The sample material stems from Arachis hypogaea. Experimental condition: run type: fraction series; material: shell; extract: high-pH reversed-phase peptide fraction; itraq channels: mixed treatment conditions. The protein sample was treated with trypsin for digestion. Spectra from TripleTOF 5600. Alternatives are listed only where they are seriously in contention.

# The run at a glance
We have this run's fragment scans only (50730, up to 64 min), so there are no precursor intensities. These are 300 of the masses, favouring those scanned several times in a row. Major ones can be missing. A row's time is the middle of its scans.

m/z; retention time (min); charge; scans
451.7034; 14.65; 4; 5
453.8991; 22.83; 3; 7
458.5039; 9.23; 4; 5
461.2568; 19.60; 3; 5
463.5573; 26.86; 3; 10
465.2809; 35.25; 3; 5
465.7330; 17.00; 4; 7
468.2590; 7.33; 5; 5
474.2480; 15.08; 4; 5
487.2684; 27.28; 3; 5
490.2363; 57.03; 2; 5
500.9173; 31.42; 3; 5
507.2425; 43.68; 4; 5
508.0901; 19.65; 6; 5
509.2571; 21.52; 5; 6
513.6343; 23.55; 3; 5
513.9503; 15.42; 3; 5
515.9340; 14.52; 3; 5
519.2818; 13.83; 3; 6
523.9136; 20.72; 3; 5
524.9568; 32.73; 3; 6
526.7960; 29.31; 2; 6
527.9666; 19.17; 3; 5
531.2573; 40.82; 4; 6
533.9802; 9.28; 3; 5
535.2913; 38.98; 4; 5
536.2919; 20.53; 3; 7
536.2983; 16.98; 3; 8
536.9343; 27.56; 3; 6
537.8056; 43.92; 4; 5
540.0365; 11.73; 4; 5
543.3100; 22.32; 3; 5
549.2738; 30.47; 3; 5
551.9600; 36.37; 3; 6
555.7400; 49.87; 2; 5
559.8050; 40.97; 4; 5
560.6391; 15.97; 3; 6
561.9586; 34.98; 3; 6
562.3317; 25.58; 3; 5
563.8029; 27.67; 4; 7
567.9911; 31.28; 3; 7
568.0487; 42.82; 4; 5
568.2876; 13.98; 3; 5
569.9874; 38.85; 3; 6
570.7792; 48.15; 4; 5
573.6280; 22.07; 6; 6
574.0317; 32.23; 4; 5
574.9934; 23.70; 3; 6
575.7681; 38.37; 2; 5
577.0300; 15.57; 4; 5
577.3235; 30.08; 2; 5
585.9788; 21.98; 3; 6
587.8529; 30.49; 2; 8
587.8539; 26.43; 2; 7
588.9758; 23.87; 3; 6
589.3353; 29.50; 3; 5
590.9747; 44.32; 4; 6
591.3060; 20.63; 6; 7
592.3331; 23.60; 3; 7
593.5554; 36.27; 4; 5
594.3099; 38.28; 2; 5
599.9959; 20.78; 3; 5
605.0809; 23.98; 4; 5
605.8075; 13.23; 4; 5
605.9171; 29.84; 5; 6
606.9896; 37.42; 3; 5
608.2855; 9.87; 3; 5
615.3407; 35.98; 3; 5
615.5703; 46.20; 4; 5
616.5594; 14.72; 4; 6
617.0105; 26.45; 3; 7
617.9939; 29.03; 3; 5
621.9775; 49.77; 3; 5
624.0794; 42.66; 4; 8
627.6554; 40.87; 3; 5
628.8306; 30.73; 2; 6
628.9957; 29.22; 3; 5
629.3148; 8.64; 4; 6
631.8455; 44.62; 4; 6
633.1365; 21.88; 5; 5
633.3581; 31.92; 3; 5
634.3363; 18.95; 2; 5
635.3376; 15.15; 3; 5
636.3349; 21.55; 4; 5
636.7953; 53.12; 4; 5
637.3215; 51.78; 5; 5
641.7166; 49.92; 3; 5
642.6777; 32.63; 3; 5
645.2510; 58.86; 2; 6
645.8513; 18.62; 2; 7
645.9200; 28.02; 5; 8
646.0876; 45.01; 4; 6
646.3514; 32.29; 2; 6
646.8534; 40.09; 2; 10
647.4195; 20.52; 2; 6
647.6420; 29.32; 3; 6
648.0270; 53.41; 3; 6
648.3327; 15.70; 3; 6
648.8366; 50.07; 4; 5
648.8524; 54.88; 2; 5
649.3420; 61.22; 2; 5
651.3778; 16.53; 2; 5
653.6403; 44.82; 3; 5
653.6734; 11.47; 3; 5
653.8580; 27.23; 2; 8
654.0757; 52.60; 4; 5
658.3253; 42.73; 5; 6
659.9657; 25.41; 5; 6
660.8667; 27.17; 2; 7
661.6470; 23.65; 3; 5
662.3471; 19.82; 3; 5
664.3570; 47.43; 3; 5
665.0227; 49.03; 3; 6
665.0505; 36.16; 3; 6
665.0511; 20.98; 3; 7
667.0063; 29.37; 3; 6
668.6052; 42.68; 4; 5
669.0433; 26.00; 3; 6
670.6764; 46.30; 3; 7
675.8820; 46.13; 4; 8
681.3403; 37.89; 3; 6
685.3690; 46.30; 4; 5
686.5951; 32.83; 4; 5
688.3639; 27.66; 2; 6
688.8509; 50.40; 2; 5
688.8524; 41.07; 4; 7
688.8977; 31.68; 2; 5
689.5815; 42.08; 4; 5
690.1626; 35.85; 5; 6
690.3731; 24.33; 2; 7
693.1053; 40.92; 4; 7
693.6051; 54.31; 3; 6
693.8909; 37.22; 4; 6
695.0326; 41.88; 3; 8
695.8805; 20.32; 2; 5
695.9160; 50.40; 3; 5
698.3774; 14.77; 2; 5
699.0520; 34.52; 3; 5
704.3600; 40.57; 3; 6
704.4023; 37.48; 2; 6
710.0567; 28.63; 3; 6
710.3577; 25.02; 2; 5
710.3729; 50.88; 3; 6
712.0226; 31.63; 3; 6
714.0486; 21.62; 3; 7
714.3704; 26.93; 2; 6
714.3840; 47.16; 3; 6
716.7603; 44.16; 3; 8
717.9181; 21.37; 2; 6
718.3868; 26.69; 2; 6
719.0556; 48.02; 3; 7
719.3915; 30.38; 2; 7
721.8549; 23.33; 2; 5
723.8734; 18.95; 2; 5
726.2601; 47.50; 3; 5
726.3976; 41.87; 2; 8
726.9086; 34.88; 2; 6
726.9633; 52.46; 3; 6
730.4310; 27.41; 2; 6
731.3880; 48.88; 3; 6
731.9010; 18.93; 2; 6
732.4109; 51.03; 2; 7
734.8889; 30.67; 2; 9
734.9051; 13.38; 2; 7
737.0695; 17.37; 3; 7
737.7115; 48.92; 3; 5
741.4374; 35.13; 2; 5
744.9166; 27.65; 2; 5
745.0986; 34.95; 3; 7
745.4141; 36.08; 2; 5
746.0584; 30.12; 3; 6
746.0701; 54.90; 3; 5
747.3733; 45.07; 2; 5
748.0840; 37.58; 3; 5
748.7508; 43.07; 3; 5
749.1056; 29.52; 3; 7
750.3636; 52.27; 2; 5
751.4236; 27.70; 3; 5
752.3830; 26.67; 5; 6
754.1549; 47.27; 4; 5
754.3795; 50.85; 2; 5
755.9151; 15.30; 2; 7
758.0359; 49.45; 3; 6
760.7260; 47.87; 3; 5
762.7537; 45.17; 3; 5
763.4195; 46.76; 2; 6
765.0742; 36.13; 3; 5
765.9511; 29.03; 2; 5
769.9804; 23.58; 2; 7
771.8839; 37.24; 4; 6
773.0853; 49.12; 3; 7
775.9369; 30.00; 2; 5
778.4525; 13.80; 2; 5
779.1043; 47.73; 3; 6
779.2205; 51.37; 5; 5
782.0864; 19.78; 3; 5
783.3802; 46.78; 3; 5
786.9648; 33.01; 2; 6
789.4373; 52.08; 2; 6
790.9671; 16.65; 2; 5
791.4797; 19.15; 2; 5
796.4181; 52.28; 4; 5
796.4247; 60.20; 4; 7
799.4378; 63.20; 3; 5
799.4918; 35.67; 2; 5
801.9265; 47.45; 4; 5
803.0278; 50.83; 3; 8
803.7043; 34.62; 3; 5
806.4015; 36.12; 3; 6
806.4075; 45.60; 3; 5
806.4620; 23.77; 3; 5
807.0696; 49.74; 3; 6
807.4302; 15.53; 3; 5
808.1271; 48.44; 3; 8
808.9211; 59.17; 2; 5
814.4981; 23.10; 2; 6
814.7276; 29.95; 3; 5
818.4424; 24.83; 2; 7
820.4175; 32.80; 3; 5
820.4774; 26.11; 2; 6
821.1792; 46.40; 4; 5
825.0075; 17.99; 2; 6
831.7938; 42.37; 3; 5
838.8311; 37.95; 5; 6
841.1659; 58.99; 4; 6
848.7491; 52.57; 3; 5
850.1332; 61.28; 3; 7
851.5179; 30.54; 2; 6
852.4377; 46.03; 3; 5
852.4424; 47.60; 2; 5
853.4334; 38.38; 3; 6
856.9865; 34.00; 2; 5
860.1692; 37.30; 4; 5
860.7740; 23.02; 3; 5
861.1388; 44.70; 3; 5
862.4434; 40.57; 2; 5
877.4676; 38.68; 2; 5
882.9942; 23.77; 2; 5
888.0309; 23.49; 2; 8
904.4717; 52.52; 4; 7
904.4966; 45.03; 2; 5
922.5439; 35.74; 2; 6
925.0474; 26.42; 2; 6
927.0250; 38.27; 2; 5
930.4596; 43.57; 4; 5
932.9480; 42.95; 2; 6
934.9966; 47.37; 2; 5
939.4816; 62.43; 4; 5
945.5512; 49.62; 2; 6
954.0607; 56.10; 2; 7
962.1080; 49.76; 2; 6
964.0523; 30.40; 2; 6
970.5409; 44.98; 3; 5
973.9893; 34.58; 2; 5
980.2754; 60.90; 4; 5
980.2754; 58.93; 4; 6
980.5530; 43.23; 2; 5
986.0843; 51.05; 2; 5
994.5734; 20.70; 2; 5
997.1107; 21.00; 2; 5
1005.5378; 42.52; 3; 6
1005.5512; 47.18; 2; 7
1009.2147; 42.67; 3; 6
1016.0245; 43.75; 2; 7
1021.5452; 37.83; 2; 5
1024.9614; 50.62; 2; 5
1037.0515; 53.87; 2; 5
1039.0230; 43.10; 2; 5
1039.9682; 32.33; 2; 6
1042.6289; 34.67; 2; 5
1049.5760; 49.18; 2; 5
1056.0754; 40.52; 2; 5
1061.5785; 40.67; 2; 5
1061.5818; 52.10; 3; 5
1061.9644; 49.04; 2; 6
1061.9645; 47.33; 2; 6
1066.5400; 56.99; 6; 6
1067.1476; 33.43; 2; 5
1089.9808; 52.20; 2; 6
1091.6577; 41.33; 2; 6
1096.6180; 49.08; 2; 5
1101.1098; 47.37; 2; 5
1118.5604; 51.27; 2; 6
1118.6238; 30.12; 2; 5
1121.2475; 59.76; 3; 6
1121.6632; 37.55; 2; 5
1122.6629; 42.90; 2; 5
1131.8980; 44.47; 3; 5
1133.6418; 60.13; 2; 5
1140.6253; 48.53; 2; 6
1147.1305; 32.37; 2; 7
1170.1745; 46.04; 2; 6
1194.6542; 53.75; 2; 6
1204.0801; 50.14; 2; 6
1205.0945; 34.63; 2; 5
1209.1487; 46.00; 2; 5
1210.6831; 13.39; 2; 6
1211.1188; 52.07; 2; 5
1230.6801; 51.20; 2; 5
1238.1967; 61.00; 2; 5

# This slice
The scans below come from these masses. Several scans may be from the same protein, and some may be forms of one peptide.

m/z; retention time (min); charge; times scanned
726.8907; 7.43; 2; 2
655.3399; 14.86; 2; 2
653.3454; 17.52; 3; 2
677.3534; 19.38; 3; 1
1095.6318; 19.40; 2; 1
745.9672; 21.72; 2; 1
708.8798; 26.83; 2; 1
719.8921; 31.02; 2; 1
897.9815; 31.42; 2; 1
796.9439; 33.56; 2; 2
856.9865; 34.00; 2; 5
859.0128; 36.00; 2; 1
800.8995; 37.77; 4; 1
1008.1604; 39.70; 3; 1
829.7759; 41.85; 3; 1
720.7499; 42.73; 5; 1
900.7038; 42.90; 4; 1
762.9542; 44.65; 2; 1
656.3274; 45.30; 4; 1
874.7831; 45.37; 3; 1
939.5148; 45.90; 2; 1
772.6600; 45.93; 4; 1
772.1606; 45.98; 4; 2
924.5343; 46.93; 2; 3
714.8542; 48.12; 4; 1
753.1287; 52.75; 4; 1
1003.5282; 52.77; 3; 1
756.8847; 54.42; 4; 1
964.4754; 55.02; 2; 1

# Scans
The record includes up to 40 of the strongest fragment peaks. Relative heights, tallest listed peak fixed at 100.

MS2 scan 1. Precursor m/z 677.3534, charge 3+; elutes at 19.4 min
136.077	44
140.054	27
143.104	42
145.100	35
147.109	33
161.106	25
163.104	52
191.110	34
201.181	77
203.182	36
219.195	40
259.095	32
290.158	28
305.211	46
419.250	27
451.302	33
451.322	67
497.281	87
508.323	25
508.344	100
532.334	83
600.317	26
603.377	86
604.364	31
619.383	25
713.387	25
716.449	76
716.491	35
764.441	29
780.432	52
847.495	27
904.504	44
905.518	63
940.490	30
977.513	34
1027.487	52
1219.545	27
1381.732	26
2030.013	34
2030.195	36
Putative peptide: [iTRAQ8plex]-NLALMGVSC[Carbamidomethyl]GSQGK[iTRAQ8plex] (prob. 99%)
From: E1 ubiquitin-activating enzyme (Ahy_A07g032472, A0A445C6Y4)
Labelled peaks:
| m/z | ion |
|---|---|
| 451.322 | y1 |
| 508.344 | y2 |
| 940.490 | y6 |
| 419.250 | b1 |
| 532.334 | b2 |
| 603.377 | b3 |
| 716.449 | b4 |
| 847.495 | b5 |
| 619.383 | y3-NH3 |
| 305.211 | intact tag |

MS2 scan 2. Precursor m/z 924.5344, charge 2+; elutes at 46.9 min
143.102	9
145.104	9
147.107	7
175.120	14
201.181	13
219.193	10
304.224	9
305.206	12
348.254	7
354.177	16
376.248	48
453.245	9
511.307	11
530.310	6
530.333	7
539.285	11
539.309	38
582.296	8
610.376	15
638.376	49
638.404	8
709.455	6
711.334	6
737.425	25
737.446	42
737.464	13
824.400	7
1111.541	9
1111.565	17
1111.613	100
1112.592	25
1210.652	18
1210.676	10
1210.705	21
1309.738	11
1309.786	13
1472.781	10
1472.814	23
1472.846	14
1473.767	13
Putative peptide: [iTRAQ8plex]-AYVVPQQVEELLR (prob. 99%)
From: Nicotinate phosphoribosyltransferase (Ahy_A01g003656, A0A445ETV9)
Labelled peaks:
| m/z | ion |
|---|---|
| 175.120 | y1 |
| 530.333 | y4 |
| 1111.613 | y9 |
| 1210.676 | y10 |
| 1309.738 | y11 |
| 1472.814 | y12 |
| 376.248 | b1 |
| 539.309 | b2 |
| 638.376 | b3 |
| 737.446 | b4 |
| 348.254 | a1 |
| 610.376 | a3 |
| 709.455 | a4 |
| 354.177 | int(PQQ) |
| 453.245 | int(VPQQ) |

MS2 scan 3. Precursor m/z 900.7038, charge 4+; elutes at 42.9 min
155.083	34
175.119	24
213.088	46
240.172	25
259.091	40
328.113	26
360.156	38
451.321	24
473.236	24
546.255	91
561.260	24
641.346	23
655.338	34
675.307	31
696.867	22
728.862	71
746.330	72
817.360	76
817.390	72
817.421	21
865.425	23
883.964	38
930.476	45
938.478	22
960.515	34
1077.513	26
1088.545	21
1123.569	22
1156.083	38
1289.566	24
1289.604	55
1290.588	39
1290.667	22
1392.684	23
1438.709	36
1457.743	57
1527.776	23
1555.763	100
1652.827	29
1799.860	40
Putative peptide: [iTRAQ8plex]-QLRPYMESM[Oxidation]VPLPGIYDPDFIAANQEER (prob. 60%); [iTRAQ8plex]-QLRPYM[Oxidation]ESMVPLPGIYDPDFIAANQEER (prob. 30%)
The peaks do not settle the modification site.
From: inositol-3-phosphate synthase (Ahy_A03g011898, A0A444ZX63)
Labelled peaks (top candidate):
| m/z | ion |
|---|---|
| 175.119 | y1 |
| 561.260 | y4 |
| 675.307 | y5 |
| 746.330 | y6 |
| 817.390 | y7 |
| 930.476 | y8 |
| 1077.513 | y9 |
| 1289.604 | y11 |
| 655.338 | b8²⁺ |
| 728.862 | b9²⁺ |
| 1555.763 | b10 |
| 1652.827 | b11 |
| 960.515 | b14²⁺ |
| 1156.083 | b17²⁺ |
| 1438.709 | b9-H2O |
| 259.091 | int(EE) |
| 328.113 | int(DPD) |
| 360.156 | int(PDF) |
| 473.236 | int(PDFI) |
| 546.255 | int(PGIYD) |

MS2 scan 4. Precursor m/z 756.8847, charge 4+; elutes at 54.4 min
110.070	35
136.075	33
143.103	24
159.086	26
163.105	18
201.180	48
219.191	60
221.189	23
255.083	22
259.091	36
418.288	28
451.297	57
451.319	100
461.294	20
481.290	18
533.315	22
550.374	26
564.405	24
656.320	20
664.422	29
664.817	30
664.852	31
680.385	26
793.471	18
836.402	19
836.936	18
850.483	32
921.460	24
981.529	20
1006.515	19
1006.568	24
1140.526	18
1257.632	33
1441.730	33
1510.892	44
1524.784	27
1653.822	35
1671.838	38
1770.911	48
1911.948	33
Putative peptide: [iTRAQ8plex]-IN[Deamidated]GETSVHNAITEVAAMMGENVK[iTRAQ8plex] (prob. 95%)
From: Elongation factor Ts, mitochondrial (EFTS, A0A444YYV6)
Labelled peaks:
| m/z | ion |
|---|---|
| 451.319 | y1 |
| 550.374 | y2 |
| 664.422 | y3 |
| 793.471 | y4 |
| 850.483 | y5 |
| 981.529 | y6 |
| 418.288 | b1 |
| 533.315 | b2 |
| 1006.515 | b7 |
| 1257.632 | b9 |
| 664.852 | b10²⁺ |
| 1441.730 | b11 |
| 1671.838 | b13 |
| 1770.911 | b14 |
| 921.460 | b15²⁺ |
| 656.320 | b10-NH3²⁺ |
| 1524.784 | b12-H2O |
| 1653.822 | b13-H2O |
| 110.070 | imm. H |

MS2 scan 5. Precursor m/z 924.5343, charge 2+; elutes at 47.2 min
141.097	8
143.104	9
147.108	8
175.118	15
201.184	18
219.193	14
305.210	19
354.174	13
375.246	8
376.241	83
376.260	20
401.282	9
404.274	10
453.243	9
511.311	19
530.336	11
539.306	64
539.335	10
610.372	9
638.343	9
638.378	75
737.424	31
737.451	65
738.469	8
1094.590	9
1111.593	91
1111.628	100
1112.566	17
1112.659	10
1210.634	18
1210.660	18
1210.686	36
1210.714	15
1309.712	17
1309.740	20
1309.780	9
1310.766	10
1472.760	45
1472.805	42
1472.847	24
Same precursor as scan 2 and at about the same time. Recurring here: that scan's b3, b4, y1, y4, y9, y10, y11 and y12.
Putative peptide: [iTRAQ8plex]-AYVVPQQVEELLR (prob. 99%)
From: Nicotinate phosphoribosyltransferase (Ahy_A01g003656, A0A445ETV9)
Labelled peaks:
| m/z | ion |
|---|---|
| 175.118 | y1 |
| 401.282 | y3 |
| 530.336 | y4 |
| 1111.593 | y9 |
| 1210.686 | y10 |
| 1309.740 | y11 |
| 1472.805 | y12 |
| 376.241 | b1 |
| 539.306 | b2 |
| 638.378 | b3 |
| 737.451 | b4 |
| 1094.590 | y9-NH3 |
| 511.311 | a2 |
| 610.372 | a3 |
| 354.174 | int(PQQ) |
| 453.243 | int(VPQQ) |
| 305.210 | intact tag |

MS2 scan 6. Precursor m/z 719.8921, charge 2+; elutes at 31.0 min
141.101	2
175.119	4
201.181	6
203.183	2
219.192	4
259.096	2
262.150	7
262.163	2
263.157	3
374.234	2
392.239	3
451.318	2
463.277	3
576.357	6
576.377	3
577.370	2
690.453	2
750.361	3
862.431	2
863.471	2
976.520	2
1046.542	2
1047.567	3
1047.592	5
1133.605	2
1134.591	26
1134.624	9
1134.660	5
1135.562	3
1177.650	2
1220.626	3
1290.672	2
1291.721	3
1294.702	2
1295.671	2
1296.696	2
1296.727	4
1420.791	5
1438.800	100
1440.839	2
Putative peptide: [iTRAQ8plex]-SAILMN[Deamidated]LESR (prob. 40%); [iTRAQ8plex]-SAILMNLESR via the M+1 peak (prob. 5%); none of these (prob. 55%)
The 1 Da shift has two readings: isotope or deamidation.
From: Complex III subunit II (Ahy_A03g014535, A0A445DY18), if the peptide is right
Labelled peaks (top candidate):
| m/z | ion |
|---|---|
| 175.119 | y1 |
| 262.150 | y2 |
| 976.520 | y8 |
| 1047.567 | y9 |
| 392.239 | b1 |
| 463.277 | b2 |
| 576.357 | b3 |
| 1177.650 | b8 |

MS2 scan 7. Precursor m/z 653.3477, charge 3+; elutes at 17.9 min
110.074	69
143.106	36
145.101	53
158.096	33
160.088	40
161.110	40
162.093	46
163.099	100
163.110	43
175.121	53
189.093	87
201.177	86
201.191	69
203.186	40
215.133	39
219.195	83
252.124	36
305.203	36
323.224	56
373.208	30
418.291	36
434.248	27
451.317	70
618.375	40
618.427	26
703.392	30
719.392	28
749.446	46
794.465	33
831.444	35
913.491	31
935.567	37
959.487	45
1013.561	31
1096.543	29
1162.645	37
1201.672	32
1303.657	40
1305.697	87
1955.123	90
Putative peptide: [iTRAQ8plex]-TLVMLHQQGEQITR (prob. 85%); none of these (prob. 15%)
From: t-SNARE coiled-coil homology domain-containing protein (Ahy_B10g100401, A0A444WWP0)
Labelled peaks:
| m/z | ion |
|---|---|
| 175.121 | y1 |
| 831.444 | y7 |
| 959.487 | y8 |
| 1096.543 | y9 |
| 749.446 | b4 |
| 158.096 | y1-NH3 |
| 110.074 | imm. H |

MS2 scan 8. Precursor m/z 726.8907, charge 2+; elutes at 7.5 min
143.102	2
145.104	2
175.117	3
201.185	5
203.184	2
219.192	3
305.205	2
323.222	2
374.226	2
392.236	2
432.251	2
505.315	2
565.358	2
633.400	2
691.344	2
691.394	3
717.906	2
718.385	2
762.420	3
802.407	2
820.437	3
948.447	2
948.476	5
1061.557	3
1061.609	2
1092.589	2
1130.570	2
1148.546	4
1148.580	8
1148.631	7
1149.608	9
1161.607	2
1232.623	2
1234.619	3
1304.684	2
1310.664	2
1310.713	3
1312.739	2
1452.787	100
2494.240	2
Putative peptide: [iTRAQ8plex]-SIQESTAASVR (prob. 90%)
From: K Homology domain-containing protein (Ahy_B01g055029, A0A445AUX7)
Labelled peaks:
| m/z | ion |
|---|---|
| 175.117 | y1 |
| 432.251 | y4 |
| 948.476 | y9 |
| 1061.557 | y10 |
| 633.400 | b3 |
| 762.420 | b4 |
| 1092.589 | b8 |
| 802.407 | y8-H2O |
| 1161.607 | b9-H2O |
| 717.906 | precursor-H2O²⁺ |
| 718.385 | precursor-NH3²⁺ |
| 1452.787 | precursor |

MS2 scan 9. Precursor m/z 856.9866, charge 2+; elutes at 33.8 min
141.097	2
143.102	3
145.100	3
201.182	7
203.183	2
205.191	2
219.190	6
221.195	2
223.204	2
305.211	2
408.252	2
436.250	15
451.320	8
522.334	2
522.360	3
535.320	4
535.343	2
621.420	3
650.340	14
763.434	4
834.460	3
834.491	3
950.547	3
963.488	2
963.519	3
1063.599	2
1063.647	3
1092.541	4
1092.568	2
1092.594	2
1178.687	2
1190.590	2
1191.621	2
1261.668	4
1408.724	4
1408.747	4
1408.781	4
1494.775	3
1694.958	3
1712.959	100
Putative peptide: [iTRAQ8plex]-MVDLAEEVAK[iTRAQ8plex] (prob. 99%)
From: E1 ubiquitin-activating enzyme (Ahy_A07g032472, A0A445C6Y4)
Labelled peaks:
| m/z | ion |
|---|---|
| 451.320 | y1 |
| 522.360 | y2 |
| 621.420 | y3 |
| 950.547 | y6 |
| 1063.647 | y7 |
| 436.250 | b1 |
| 535.320 | b2 |
| 650.340 | b3 |
| 763.434 | b4 |
| 834.460 | b5 |
| 963.519 | b6 |
| 1092.568 | b7 |
| 1191.621 | b8 |
| 408.252 | a1 |
| 305.211 | intact tag |

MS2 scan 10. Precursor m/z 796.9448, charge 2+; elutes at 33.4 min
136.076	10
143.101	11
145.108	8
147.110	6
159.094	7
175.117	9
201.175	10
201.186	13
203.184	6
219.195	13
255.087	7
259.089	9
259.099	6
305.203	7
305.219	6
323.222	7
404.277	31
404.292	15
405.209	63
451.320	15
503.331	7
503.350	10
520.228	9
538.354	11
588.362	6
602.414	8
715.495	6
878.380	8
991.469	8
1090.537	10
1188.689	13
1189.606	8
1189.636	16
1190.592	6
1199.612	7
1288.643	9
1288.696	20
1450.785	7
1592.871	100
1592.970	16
Putative peptide: [iTRAQ8plex]-VVVLWTAN[Deamidated]TER (prob. 99%)
From: inositol-3-phosphate synthase (Ahy_A03g011898, A0A444ZX63)
Labelled peaks:
| m/z | ion |
|---|---|
| 175.117 | y1 |
| 405.209 | y3 |
| 520.228 | y4 |
| 878.380 | y7 |
| 991.469 | y8 |
| 1090.537 | y9 |
| 1189.606 | y10 |
| 404.277 | b1 |
| 503.350 | b2 |
| 602.414 | b3 |
| 715.495 | b4 |
| 1188.689 | b8 |
| 1592.871 | precursor |
| 159.094 | imm. W |

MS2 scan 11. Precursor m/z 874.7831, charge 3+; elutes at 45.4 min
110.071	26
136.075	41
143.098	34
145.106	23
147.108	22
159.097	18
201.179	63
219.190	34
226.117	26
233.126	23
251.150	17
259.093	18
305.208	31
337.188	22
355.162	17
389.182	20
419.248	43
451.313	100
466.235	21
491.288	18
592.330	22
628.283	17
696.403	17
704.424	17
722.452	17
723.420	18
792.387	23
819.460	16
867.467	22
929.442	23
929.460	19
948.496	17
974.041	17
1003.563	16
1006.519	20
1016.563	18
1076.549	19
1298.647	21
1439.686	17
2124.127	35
Putative peptide: [iTRAQ8plex]-WWDHLEQGTLGQVADMK[iTRAQ8plex] (prob. 90%)
From: isopentenyl-diphosphate Delta-isomerase (Ahy_B04g073671, A0A444ZR15)
Labelled peaks:
| m/z | ion |
|---|---|
| 451.313 | y1 |
| 491.288 | b1 |
| 792.387 | b3 |
| 929.460 | b4 |
| 1439.686 | b9-H2O |
| 110.071 | imm. H |

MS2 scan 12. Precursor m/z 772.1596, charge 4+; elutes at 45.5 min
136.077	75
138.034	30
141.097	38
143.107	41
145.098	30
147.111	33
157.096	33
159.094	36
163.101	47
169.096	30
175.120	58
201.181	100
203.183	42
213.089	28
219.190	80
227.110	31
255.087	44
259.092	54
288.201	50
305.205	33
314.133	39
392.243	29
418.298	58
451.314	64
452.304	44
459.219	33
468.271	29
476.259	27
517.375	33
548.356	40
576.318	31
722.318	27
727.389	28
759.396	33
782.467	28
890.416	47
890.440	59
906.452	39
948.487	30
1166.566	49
Putative peptide: [iTRAQ8plex]-IVLISGK[iTRAQ8plex]EDPETAFSPAMDAVMR (prob. 65%); none of these (prob. 35%)
From: K Homology domain-containing protein (Ahy_B01g055029, A0A445AUX7), if the peptide is right
Labelled peaks:
| m/z | ion |
|---|---|
| 175.120 | y1 |
| 476.259 | y4 |
| 890.416 | y8 |
| 418.298 | b1 |
| 517.375 | b2 |
| 782.467 | b9²⁺ |

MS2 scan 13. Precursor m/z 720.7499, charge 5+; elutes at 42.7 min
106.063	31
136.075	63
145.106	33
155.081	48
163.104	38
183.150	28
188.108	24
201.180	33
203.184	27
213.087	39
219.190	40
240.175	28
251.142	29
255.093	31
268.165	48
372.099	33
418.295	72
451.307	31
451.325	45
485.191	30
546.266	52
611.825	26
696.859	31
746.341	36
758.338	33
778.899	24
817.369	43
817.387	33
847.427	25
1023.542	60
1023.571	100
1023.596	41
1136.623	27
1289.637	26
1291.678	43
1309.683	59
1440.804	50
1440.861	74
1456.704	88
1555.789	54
Putative peptide: [iTRAQ8plex]-QLRPYMESM[Oxidation]VPLPGIYDPDFIAANQEER (prob. 85%); none of these (prob. 15%)
From: inositol-3-phosphate synthase (Ahy_A03g011898, A0A444ZX63)
Labelled peaks:
| m/z | ion |
|---|---|
| 746.341 | y6 |
| 817.387 | y7 |
| 1289.637 | y11 |
| 611.825 | b7²⁺ |
| 1309.683 | b8 |
| 1456.704 | b9 |
| 1555.789 | b10 |
| 1291.678 | b8-H2O |
| 268.165 | int(LPG) |
| 136.075 | imm. Y |

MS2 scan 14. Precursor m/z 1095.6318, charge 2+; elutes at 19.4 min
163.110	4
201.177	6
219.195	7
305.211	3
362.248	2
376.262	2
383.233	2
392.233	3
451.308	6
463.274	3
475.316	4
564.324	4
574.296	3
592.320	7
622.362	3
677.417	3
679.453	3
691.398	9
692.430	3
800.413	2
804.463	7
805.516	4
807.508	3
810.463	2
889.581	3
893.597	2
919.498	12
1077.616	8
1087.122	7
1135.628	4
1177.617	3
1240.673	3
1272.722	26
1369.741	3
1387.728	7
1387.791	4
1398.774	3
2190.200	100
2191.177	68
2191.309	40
Putative peptide: [iTRAQ8plex]-SAEVINHVTQELGGK[iTRAQ8plex] (prob. 90%)
From: Lactoylglutathione lyase (Ahy_A04g021207, A0A445DJL0)
Labelled peaks:
| m/z | ion |
|---|---|
| 451.308 | y1 |
| 1272.722 | y9 |
| 463.274 | b2 |
| 592.320 | b3 |
| 691.398 | b4 |
| 804.463 | b5 |
| 1369.741 | y10-NH3 |
| 564.324 | a3 |
| 1087.122 | precursor-NH3²⁺ |
| 305.211 | intact tag |

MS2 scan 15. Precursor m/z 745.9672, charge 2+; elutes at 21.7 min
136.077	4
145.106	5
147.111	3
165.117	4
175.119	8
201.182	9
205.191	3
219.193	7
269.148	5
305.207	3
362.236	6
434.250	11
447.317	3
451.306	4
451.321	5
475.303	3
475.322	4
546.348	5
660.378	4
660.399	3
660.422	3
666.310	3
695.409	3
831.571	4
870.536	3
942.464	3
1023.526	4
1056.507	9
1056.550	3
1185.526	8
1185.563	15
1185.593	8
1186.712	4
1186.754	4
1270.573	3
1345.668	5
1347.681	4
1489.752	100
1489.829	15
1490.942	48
Putative peptide: [iTRAQ8plex]-GIANPLGIK[iTRAQ8plex] (prob. 90%)
From: Phospho-2-dehydro-3-deoxyheptonate aldolase (Ahy_B10g101915, A0A444X0M0)
Labelled peaks:
| m/z | ion |
|---|---|
| 451.321 | y1 |
| 831.571 | y5 |
| 362.236 | b1 |
| 475.322 | b2 |
| 546.348 | b3 |
| 660.399 | b4 |
| 870.536 | b6 |
| 447.317 | a2 |

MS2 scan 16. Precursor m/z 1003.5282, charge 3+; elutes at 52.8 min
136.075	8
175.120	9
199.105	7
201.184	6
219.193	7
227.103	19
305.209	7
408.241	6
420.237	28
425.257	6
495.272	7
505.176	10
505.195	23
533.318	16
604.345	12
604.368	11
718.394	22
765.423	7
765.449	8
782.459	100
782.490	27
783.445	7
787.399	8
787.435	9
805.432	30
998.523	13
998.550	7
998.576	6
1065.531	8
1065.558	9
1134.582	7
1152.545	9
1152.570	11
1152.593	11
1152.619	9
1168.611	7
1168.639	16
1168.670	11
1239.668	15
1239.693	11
Putative peptide: [iTRAQ8plex]-DLANSPYSPEYDIAGITDPFLHIR (prob. 99%)
From: AP-1 complex subunit gamma (Ahy_B05g078275, A0A444Z6Q3)
Labelled peaks:
| m/z | ion |
|---|---|
| 175.120 | y1 |
| 425.257 | y3 |
| 782.459 | y6 |
| 998.550 | y8 |
| 1168.639 | y10 |
| 1239.693 | y11 |
| 420.237 | b1 |
| 533.318 | b2 |
| 604.368 | b3 |
| 718.394 | b4 |
| 805.432 | b5 |
| 1065.558 | b7 |
| 1152.593 | b8 |
| 408.241 | y3-NH3 |
| 765.449 | y6-NH3 |
| 787.435 | b5-H2O |
| 1134.582 | b8-H2O |
| 199.105 | int(PE-CO) |
| 227.103 | int(PE) |
| 495.272 | int(PFLH) |
| 136.075 | imm. Y |
| 305.209 | intact tag |

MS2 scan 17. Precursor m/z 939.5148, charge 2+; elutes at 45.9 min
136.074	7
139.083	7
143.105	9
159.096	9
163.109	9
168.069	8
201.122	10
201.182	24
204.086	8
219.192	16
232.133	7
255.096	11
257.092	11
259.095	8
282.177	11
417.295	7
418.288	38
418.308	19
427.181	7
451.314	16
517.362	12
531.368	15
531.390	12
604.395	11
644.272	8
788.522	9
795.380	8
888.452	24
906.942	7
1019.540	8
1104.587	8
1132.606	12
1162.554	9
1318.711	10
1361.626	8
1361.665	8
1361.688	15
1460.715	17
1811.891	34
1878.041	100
Putative peptide: [iTRAQ8plex]-LVSIASDINGSLGDGR (prob. 90%)
From: E1 ubiquitin-activating enzyme (Ahy_A07g032472, A0A445C6Y4)
Labelled peaks:
| m/z | ion |
|---|---|
| 888.452 | y9 |
| 1361.665 | y14 |
| 1460.715 | y15 |
| 517.362 | b2 |
| 604.395 | b3 |
| 788.522 | b5 |

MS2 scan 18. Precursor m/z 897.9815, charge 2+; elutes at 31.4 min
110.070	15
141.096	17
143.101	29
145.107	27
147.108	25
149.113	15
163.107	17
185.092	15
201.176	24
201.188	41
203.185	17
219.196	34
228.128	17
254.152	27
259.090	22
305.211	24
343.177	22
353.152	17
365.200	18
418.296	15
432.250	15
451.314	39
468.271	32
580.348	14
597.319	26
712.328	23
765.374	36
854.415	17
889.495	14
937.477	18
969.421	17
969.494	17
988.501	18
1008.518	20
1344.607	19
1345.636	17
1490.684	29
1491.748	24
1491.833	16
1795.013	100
Putative peptide: [iTRAQ8plex]-YEDAADLFDK[iTRAQ8plex] (prob. 90%)
From: Alpha-soluble NSF attachment protein (Ahy_A10g050041, A0A445B8H1)
Labelled peaks:
| m/z | ion |
|---|---|
| 451.314 | y1 |
| 468.271 | b1 |
| 597.319 | b2 |
| 712.328 | b3 |
| 854.415 | b5 |
| 969.421 | b6 |
| 1344.607 | b9 |
| 765.374 | b4-H2O |
| 305.211 | intact tag |

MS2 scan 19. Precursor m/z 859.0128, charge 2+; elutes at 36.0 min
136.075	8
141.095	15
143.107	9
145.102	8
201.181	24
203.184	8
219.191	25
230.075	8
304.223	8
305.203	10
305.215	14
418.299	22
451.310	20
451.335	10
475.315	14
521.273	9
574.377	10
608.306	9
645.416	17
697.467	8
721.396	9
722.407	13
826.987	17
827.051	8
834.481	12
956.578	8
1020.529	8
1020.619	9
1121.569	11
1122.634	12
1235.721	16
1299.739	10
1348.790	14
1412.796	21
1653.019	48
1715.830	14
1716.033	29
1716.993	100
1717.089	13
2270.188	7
Putative peptide: [iTRAQ8plex]-IGVAM[Oxidation]LDVFK[iTRAQ8plex] (prob. 99%)
From: Succinate--CoA ligase [ADP-forming] subunit alpha, mitochondrial (Ahy_B05g074385, A0A444YYS4)
Labelled peaks:
| m/z | ion |
|---|---|
| 451.310 | y1 |
| 697.467 | y3 |
| 1299.739 | y9 |
| 418.299 | b1 |
| 475.315 | b2 |
| 574.377 | b3 |
| 645.416 | b4 |
| 1235.721 | y9-CH4SO |

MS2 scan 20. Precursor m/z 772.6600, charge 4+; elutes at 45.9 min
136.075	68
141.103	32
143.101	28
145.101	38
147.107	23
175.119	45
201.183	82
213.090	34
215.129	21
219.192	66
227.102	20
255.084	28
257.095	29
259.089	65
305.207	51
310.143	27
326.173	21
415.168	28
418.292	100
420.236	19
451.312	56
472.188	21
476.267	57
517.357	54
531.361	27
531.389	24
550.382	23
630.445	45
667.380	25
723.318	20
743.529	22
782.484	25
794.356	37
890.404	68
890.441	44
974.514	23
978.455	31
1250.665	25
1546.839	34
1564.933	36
Putative peptide: [iTRAQ8plex]-IVLISGK[iTRAQ8plex]EDPETAFSPAMDAVMR via the M+2 peak (prob. 90%)
From: K Homology domain-containing protein (Ahy_B01g055029, A0A445AUX7)
Labelled peaks:
| m/z | ion |
|---|---|
| 175.119 | y1 |
| 476.267 | y4 |
| 890.404 | y8 |
| 418.292 | b1 |
| 517.357 | b2 |
| 630.445 | b3 |
| 743.529 | b4 |
| 782.484 | b9²⁺ |

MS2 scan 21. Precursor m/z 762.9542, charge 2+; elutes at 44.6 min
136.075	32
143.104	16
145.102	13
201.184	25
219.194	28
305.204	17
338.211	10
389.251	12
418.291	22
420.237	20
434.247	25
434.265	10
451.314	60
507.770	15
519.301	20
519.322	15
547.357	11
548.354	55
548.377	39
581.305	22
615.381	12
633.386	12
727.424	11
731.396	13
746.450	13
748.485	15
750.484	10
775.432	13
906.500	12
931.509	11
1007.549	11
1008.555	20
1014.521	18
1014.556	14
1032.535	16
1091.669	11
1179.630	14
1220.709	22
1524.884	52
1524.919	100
Putative peptide: no reliable match

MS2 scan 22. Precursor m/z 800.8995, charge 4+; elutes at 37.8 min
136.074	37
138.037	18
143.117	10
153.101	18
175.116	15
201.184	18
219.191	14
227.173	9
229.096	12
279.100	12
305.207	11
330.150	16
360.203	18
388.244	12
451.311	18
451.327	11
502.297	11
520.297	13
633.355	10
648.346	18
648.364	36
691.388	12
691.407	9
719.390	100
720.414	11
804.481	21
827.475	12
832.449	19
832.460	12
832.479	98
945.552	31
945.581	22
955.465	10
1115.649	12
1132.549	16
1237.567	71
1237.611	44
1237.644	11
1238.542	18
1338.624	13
Putative peptide: [iTRAQ8plex]-TNQALIIGIYDELMTPGQC[Carbamidomethyl]NM[Oxidation]IVER via the M+1 peak (prob. 50%); [iTRAQ8plex]-TNQALIIGIYDELM[Oxidation]TPGQC[Carbamidomethyl]NMIVER via the M+1 peak (prob. 25%); [iTRAQ8plex]-TNQALIIGIYDELM[Oxidation]TPGQC[Carbamidomethyl]N[Deamidated]MIVER (prob. 10%); none of these (prob. 15%)
From: Profilin (Ahy_A08g040860, A0A444YVA5)
Labelled peaks (top candidate):
| m/z | ion |
|---|---|
| 175.116 | y1 |
| 520.297 | b2 |
| 648.364 | b3 |
| 719.390 | b4 |
| 832.479 | b5 |
| 945.581 | b6 |
| 1115.649 | b8 |
| 502.297 | b2-H2O |
| 804.481 | a5 |
| 136.074 | imm. Y |

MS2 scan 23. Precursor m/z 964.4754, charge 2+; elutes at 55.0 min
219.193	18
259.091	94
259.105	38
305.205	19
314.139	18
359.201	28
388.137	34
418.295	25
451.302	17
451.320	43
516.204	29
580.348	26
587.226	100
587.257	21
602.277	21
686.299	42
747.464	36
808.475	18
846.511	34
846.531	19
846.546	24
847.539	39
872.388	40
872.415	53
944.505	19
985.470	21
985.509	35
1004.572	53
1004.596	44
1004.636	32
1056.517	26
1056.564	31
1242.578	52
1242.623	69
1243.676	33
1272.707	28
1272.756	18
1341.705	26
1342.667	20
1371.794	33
Putative peptide: [iTRAQ8plex]-GPNQNVAAWYSNM[Oxidation]R (prob. 60%); none of these (prob. 40%)
From: Glycoside hydrolase family 5 domain-containing protein (Ahy_A04g017673, A0A445DBQ3), if the peptide is right
Labelled peaks:
| m/z | ion |
|---|---|
| 686.299 | y5 |
| 872.388 | y6 |
| 1056.564 | b8 |

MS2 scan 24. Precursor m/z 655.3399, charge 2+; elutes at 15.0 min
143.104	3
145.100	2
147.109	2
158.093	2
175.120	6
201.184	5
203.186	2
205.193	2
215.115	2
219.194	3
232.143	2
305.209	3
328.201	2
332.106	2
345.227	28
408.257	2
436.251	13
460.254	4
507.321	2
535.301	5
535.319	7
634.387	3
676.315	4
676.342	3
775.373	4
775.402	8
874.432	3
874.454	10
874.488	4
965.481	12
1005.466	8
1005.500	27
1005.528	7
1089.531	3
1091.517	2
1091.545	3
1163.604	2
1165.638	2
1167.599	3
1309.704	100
Putative peptide: [iTRAQ8plex]-MVVSEDIGR (prob. 99%)
From: Complex III subunit II (Ahy_A03g014535, A0A445DY18)
Labelled peaks:
| m/z | ion |
|---|---|
| 175.120 | y1 |
| 232.143 | y2 |
| 345.227 | y3 |
| 460.254 | y4 |
| 676.315 | y6 |
| 775.402 | y7 |
| 874.454 | y8 |
| 436.251 | b1 |
| 535.319 | b2 |
| 634.387 | b3 |
| 965.481 | b6 |
| 158.093 | y1-NH3 |
| 215.115 | y2-NH3 |
| 328.201 | y3-NH3 |
| 408.257 | a1 |
| 507.321 | a2 |
| 1309.704 | precursor |
| 332.106 | int(SED) |
| 305.209 | intact tag |

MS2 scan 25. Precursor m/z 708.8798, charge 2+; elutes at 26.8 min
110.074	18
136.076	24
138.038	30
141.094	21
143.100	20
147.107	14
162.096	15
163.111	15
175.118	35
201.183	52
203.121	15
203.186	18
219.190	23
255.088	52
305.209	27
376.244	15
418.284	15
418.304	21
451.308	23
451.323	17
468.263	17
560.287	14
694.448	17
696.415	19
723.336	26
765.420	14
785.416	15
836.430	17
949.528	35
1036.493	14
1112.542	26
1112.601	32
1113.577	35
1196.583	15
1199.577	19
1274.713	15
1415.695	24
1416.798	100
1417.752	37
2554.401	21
Putative peptide: [iTRAQ8plex]-YLIYVGGGDR (prob. 99%)
From: O-fucosyltransferase family protein (Ahy_B07g086834, A0A444YAL0)
Labelled peaks:
| m/z | ion |
|---|---|
| 175.118 | y1 |
| 560.287 | y6 |
| 723.336 | y7 |
| 836.430 | y8 |
| 949.528 | y9 |
| 694.448 | b3 |
| 136.076 | imm. Y |

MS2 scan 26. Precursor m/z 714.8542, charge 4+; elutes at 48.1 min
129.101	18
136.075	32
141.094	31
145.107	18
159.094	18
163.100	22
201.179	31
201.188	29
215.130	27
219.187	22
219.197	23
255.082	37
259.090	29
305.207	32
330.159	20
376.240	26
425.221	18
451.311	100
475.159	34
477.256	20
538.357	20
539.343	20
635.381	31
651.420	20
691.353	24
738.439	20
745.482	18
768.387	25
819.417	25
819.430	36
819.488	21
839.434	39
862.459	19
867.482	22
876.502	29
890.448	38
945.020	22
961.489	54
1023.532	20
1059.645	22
Putative peptide: [iTRAQ8plex]-ANSNAGAAPMMDLLDGFGPSPSK[iTRAQ8plex] (prob. 90%)
From: AP-1 complex subunit gamma (Ahy_B05g078275, A0A444Z6Q3)
Labelled peaks:
| m/z | ion |
|---|---|
| 451.311 | y1 |
| 538.357 | y2 |
| 819.488 | y5 |
| 876.502 | y6 |
| 376.240 | b1 |
| 691.353 | b4 |
| 819.430 | b6 |
| 890.448 | b7 |
| 961.489 | b8 |
| 862.459 | a7 |

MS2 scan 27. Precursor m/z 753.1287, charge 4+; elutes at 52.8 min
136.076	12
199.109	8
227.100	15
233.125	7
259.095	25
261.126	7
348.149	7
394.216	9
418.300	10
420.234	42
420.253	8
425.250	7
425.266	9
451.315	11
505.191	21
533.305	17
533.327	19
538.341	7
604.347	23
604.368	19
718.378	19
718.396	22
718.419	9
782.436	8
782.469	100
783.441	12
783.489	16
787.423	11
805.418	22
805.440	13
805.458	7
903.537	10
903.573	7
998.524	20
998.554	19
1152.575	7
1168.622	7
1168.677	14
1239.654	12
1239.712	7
Putative peptide: [iTRAQ8plex]-DLANSPYSPEYDIAGITDPFLHIR via the M+1 peak (prob. 90%)
From: AP-1 complex subunit gamma (Ahy_B05g078275, A0A444Z6Q3)
Labelled peaks:
| m/z | ion |
|---|---|
| 425.266 | y3 |
| 538.341 | y4 |
| 782.469 | y6 |
| 998.554 | y8 |
| 420.234 | b1 |
| 533.327 | b2 |
| 604.368 | b3 |
| 718.396 | b4 |
| 805.440 | b5 |
| 1152.575 | b8 |
| 787.423 | b5-H2O |
| 261.126 | int(PY) |
| 505.191 | int(PEYD) |
| 136.076 | imm. Y |

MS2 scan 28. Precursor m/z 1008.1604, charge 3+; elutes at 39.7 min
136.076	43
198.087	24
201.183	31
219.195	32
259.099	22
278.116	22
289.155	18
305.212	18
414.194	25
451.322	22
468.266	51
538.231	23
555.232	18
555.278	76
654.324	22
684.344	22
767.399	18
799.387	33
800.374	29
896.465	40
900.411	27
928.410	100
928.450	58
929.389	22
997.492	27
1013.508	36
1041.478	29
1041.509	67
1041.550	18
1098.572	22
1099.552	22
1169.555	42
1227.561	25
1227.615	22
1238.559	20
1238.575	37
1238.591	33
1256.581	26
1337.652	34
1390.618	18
Putative peptide: [iTRAQ8plex]-YSEDEIQSVYNYETTELVHENR (prob. 99%)
From: a variant or close relative of inositol-3-phosphate synthase (Ahy_A03g011898, A0A444ZX63)
Labelled peaks:
| m/z | ion |
|---|---|
| 289.155 | y2 |
| 654.324 | y5 |
| 767.399 | y6 |
| 896.465 | y7 |
| 997.492 | y8 |
| 1098.572 | y9 |
| 1227.615 | y10 |
| 468.266 | b1 |
| 684.344 | b3 |
| 799.387 | b4 |
| 928.410 | b5 |
| 1041.509 | b6 |
| 1169.555 | b7 |
| 1256.581 | b8 |
| 538.231 | y4-NH3 |
| 1238.591 | b8-H2O |
| 1337.652 | b9-H2O |
| 1013.508 | a6 |
| 136.076 | imm. Y |
| 305.212 | intact tag |

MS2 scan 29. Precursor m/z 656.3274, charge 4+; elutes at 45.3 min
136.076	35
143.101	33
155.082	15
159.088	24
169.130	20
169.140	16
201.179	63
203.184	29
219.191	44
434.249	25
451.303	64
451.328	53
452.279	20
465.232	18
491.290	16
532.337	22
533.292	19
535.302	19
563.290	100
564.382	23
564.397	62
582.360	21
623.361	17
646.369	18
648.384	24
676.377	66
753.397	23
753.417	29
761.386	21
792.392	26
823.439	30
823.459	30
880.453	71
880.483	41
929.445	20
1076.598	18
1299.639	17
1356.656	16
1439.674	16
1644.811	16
The same neutral mass as scan 11, at another charge and at about the same time. Recurring here: that scan's b1, b3 and b4.
Putative peptide: [iTRAQ8plex]-WWDHLEQGTLGQVADMK[iTRAQ8plex] (prob. 90%)
From: isopentenyl-diphosphate Delta-isomerase (Ahy_B04g073671, A0A444ZR15)
Labelled peaks:
| m/z | ion |
|---|---|
| 582.360 | y2 |
| 434.249 | y5²⁺ |
| 491.290 | b1 |
| 792.392 | b3 |
| 929.445 | b4 |
| 465.232 | b4²⁺ |
| 1299.639 | b7 |
| 1356.656 | b8 |
| 1439.674 | b9-H2O |

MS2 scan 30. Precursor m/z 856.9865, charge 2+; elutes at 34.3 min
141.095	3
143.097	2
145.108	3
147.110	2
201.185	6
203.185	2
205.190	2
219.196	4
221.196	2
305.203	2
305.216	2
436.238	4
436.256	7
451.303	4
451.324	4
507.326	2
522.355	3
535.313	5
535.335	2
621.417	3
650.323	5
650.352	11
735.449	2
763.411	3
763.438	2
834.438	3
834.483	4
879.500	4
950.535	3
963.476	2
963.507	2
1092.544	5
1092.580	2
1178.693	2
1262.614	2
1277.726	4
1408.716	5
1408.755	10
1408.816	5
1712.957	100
Same precursor as scan 9. The peaks in common include that scan's b3, b4, b6, b7, y1, y2, y3 and y6.
Putative peptide: [iTRAQ8plex]-MVDLAEEVAK[iTRAQ8plex] (prob. 99%)
From: E1 ubiquitin-activating enzyme (Ahy_A07g032472, A0A445C6Y4)
Labelled peaks:
| m/z | ion |
|---|---|
| 451.324 | y1 |
| 522.355 | y2 |
| 621.417 | y3 |
| 879.500 | y5 |
| 950.535 | y6 |
| 1277.726 | y9 |
| 436.256 | b1 |
| 535.313 | b2 |
| 650.352 | b3 |
| 763.438 | b4 |
| 834.483 | b5 |
| 963.507 | b6 |
| 1092.544 | b7 |
| 507.326 | a2 |

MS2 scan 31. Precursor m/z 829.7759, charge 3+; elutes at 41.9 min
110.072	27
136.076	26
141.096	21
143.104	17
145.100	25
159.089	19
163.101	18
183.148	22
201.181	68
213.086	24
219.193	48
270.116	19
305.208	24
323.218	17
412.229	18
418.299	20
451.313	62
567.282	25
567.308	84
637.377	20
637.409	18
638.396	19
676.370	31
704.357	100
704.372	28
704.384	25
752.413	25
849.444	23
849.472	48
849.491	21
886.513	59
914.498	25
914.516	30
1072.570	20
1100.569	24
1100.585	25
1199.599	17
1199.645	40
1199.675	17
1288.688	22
Putative peptide: [iTRAQ8plex]-FDHPIWVPDGGIPDWK[iTRAQ8plex] (prob. 99%)
From: C3H1-type domain-containing protein (Ahy_B08g090234, A0A444XZS1)
Labelled peaks:
| m/z | ion |
|---|---|
| 451.313 | y1 |
| 637.409 | y2 |
| 752.413 | y3 |
| 849.472 | y4 |
| 1288.688 | y9 |
| 567.308 | b2 |
| 704.372 | b3 |
| 914.498 | b5 |
| 1100.585 | b6 |
| 1199.645 | b7 |
| 676.370 | a3 |
| 110.072 | imm. H |
| 159.089 | imm. W |

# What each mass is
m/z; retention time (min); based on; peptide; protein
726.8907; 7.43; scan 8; [iTRAQ8plex]-SIQESTAASVR; K Homology domain-containing protein (A0A445AUX7)
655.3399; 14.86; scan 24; [iTRAQ8plex]-MVVSEDIGR; Complex III subunit II (A0A445DY18)
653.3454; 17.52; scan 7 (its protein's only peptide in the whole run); [iTRAQ8plex]-TLVMLHQQGEQITR; t-SNARE coiled-coil homology domain-containing protein (A0A444WWP0) (rests on one peptide)
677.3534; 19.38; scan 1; [iTRAQ8plex]-NLALMGVSC[Carbamidomethyl]GSQGK[iTRAQ8plex]; E1 ubiquitin-activating enzyme (A0A445C6Y4)
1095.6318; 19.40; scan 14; [iTRAQ8plex]-SAEVINHVTQELGGK[iTRAQ8plex]; Lactoylglutathione lyase (A0A445DJL0)
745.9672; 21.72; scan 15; [iTRAQ8plex]-GIANPLGIK[iTRAQ8plex]; Phospho-2-dehydro-3-deoxyheptonate aldolase (A0A444X0M0)
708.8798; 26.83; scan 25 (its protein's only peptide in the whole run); [iTRAQ8plex]-YLIYVGGGDR; O-fucosyltransferase family protein (A0A444YAL0) (rests on one peptide)
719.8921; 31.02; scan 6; [iTRAQ8plex]-SAILMN[Deamidated]LESR (only a guess); Complex III subunit II (A0A445DY18), if the peptide is right
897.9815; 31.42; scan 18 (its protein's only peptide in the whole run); [iTRAQ8plex]-YEDAADLFDK[iTRAQ8plex]; Alpha-soluble NSF attachment protein (A0A445B8H1) (rests on one peptide)
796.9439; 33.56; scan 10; [iTRAQ8plex]-VVVLWTAN[Deamidated]TER; inositol-3-phosphate synthase (A0A444ZX63)
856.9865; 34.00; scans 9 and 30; [iTRAQ8plex]-MVDLAEEVAK[iTRAQ8plex]; E1 ubiquitin-activating enzyme (A0A445C6Y4)
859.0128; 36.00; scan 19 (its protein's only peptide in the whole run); [iTRAQ8plex]-IGVAM[Oxidation]LDVFK[iTRAQ8plex]; Succinate--CoA ligase [ADP-forming] subunit alpha, mitochondrial (A0A444YYS4) (rests on one peptide)
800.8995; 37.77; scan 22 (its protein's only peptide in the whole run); [iTRAQ8plex]-TNQALIIGIYDELMTPGQC[Carbamidomethyl]NM[Oxidation]IVER via the M+1 peak (modification uncertain); Profilin (A0A444YVA5) (rests on one peptide)
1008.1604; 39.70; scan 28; [iTRAQ8plex]-YSEDEIQSVYNYETTELVHENR; a variant or close relative of inositol-3-phosphate synthase (A0A444ZX63)
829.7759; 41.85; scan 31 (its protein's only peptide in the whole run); [iTRAQ8plex]-FDHPIWVPDGGIPDWK[iTRAQ8plex]; C3H1-type domain-containing protein (A0A444XZS1) (rests on one peptide)
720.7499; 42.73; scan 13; [iTRAQ8plex]-QLRPYMESM[Oxidation]VPLPGIYDPDFIAANQEER; inositol-3-phosphate synthase (A0A444ZX63)
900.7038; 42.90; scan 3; [iTRAQ8plex]-QLRPYMESM[Oxidation]VPLPGIYDPDFIAANQEER (site uncertain); inositol-3-phosphate synthase (A0A444ZX63)
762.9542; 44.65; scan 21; not assigned; -
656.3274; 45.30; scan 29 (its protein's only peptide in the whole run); [iTRAQ8plex]-WWDHLEQGTLGQVADMK[iTRAQ8plex]; isopentenyl-diphosphate Delta-isomerase (A0A444ZR15) (rests on one peptide)
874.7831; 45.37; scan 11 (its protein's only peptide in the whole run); [iTRAQ8plex]-WWDHLEQGTLGQVADMK[iTRAQ8plex]; isopentenyl-diphosphate Delta-isomerase (A0A444ZR15) (rests on one peptide)
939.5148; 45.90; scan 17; [iTRAQ8plex]-LVSIASDINGSLGDGR; E1 ubiquitin-activating enzyme (A0A445C6Y4)
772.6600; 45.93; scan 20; [iTRAQ8plex]-IVLISGK[iTRAQ8plex]EDPETAFSPAMDAVMR via the M+2 peak; K Homology domain-containing protein (A0A445AUX7)
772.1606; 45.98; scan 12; [iTRAQ8plex]-IVLISGK[iTRAQ8plex]EDPETAFSPAMDAVMR (uncertain); K Homology domain-containing protein (A0A445AUX7), if the peptide is right
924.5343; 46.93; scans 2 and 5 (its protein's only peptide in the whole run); [iTRAQ8plex]-AYVVPQQVEELLR; Nicotinate phosphoribosyltransferase (A0A445ETV9) (rests on one peptide)
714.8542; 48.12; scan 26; [iTRAQ8plex]-ANSNAGAAPMMDLLDGFGPSPSK[iTRAQ8plex]; AP-1 complex subunit gamma (A0A444Z6Q3)
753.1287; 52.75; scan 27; [iTRAQ8plex]-DLANSPYSPEYDIAGITDPFLHIR via the M+1 peak; AP-1 complex subunit gamma (A0A444Z6Q3)
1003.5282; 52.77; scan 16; [iTRAQ8plex]-DLANSPYSPEYDIAGITDPFLHIR; AP-1 complex subunit gamma (A0A444Z6Q3)
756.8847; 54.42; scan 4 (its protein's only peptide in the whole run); [iTRAQ8plex]-IN[Deamidated]GETSVHNAITEVAAMMGENVK[iTRAQ8plex]; EFTS (rests on one peptide)
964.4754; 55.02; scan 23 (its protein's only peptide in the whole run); [iTRAQ8plex]-GPNQNVAAWYSNM[Oxidation]R (uncertain); Glycoside hydrolase family 5 domain-containing protein (A0A445DBQ3), if the peptide is right (rests on one peptide)

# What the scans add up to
- Scans 1, 9, 17 and 30: 3 peptides of E1 ubiquitin-activating enzyme (Ahy_A07g032472, A0A445C6Y4). These scans cover residues 491-506, 616-629 and 1143-1152 of its 1186 residues.
- Scans 3, 10, 13 and 28: 3 peptides of inositol-3-phosphate synthase (Ahy_A03g011898, A0A444ZX63) or of its close relatives.
- Scans 8 and 20: 2 peptides of K Homology domain-containing protein (Ahy_B01g055029, A0A445AUX7). These scans cover residues 138-160 and 210-220 of its 483 residues. Scan 12 may belong here too.
- Scans 16, 26 and 27: 2 peptides of AP-1 complex subunit gamma (Ahy_B05g078275, A0A444Z6Q3). These scans cover residues 229-252 and 726-748 of its 873 residues.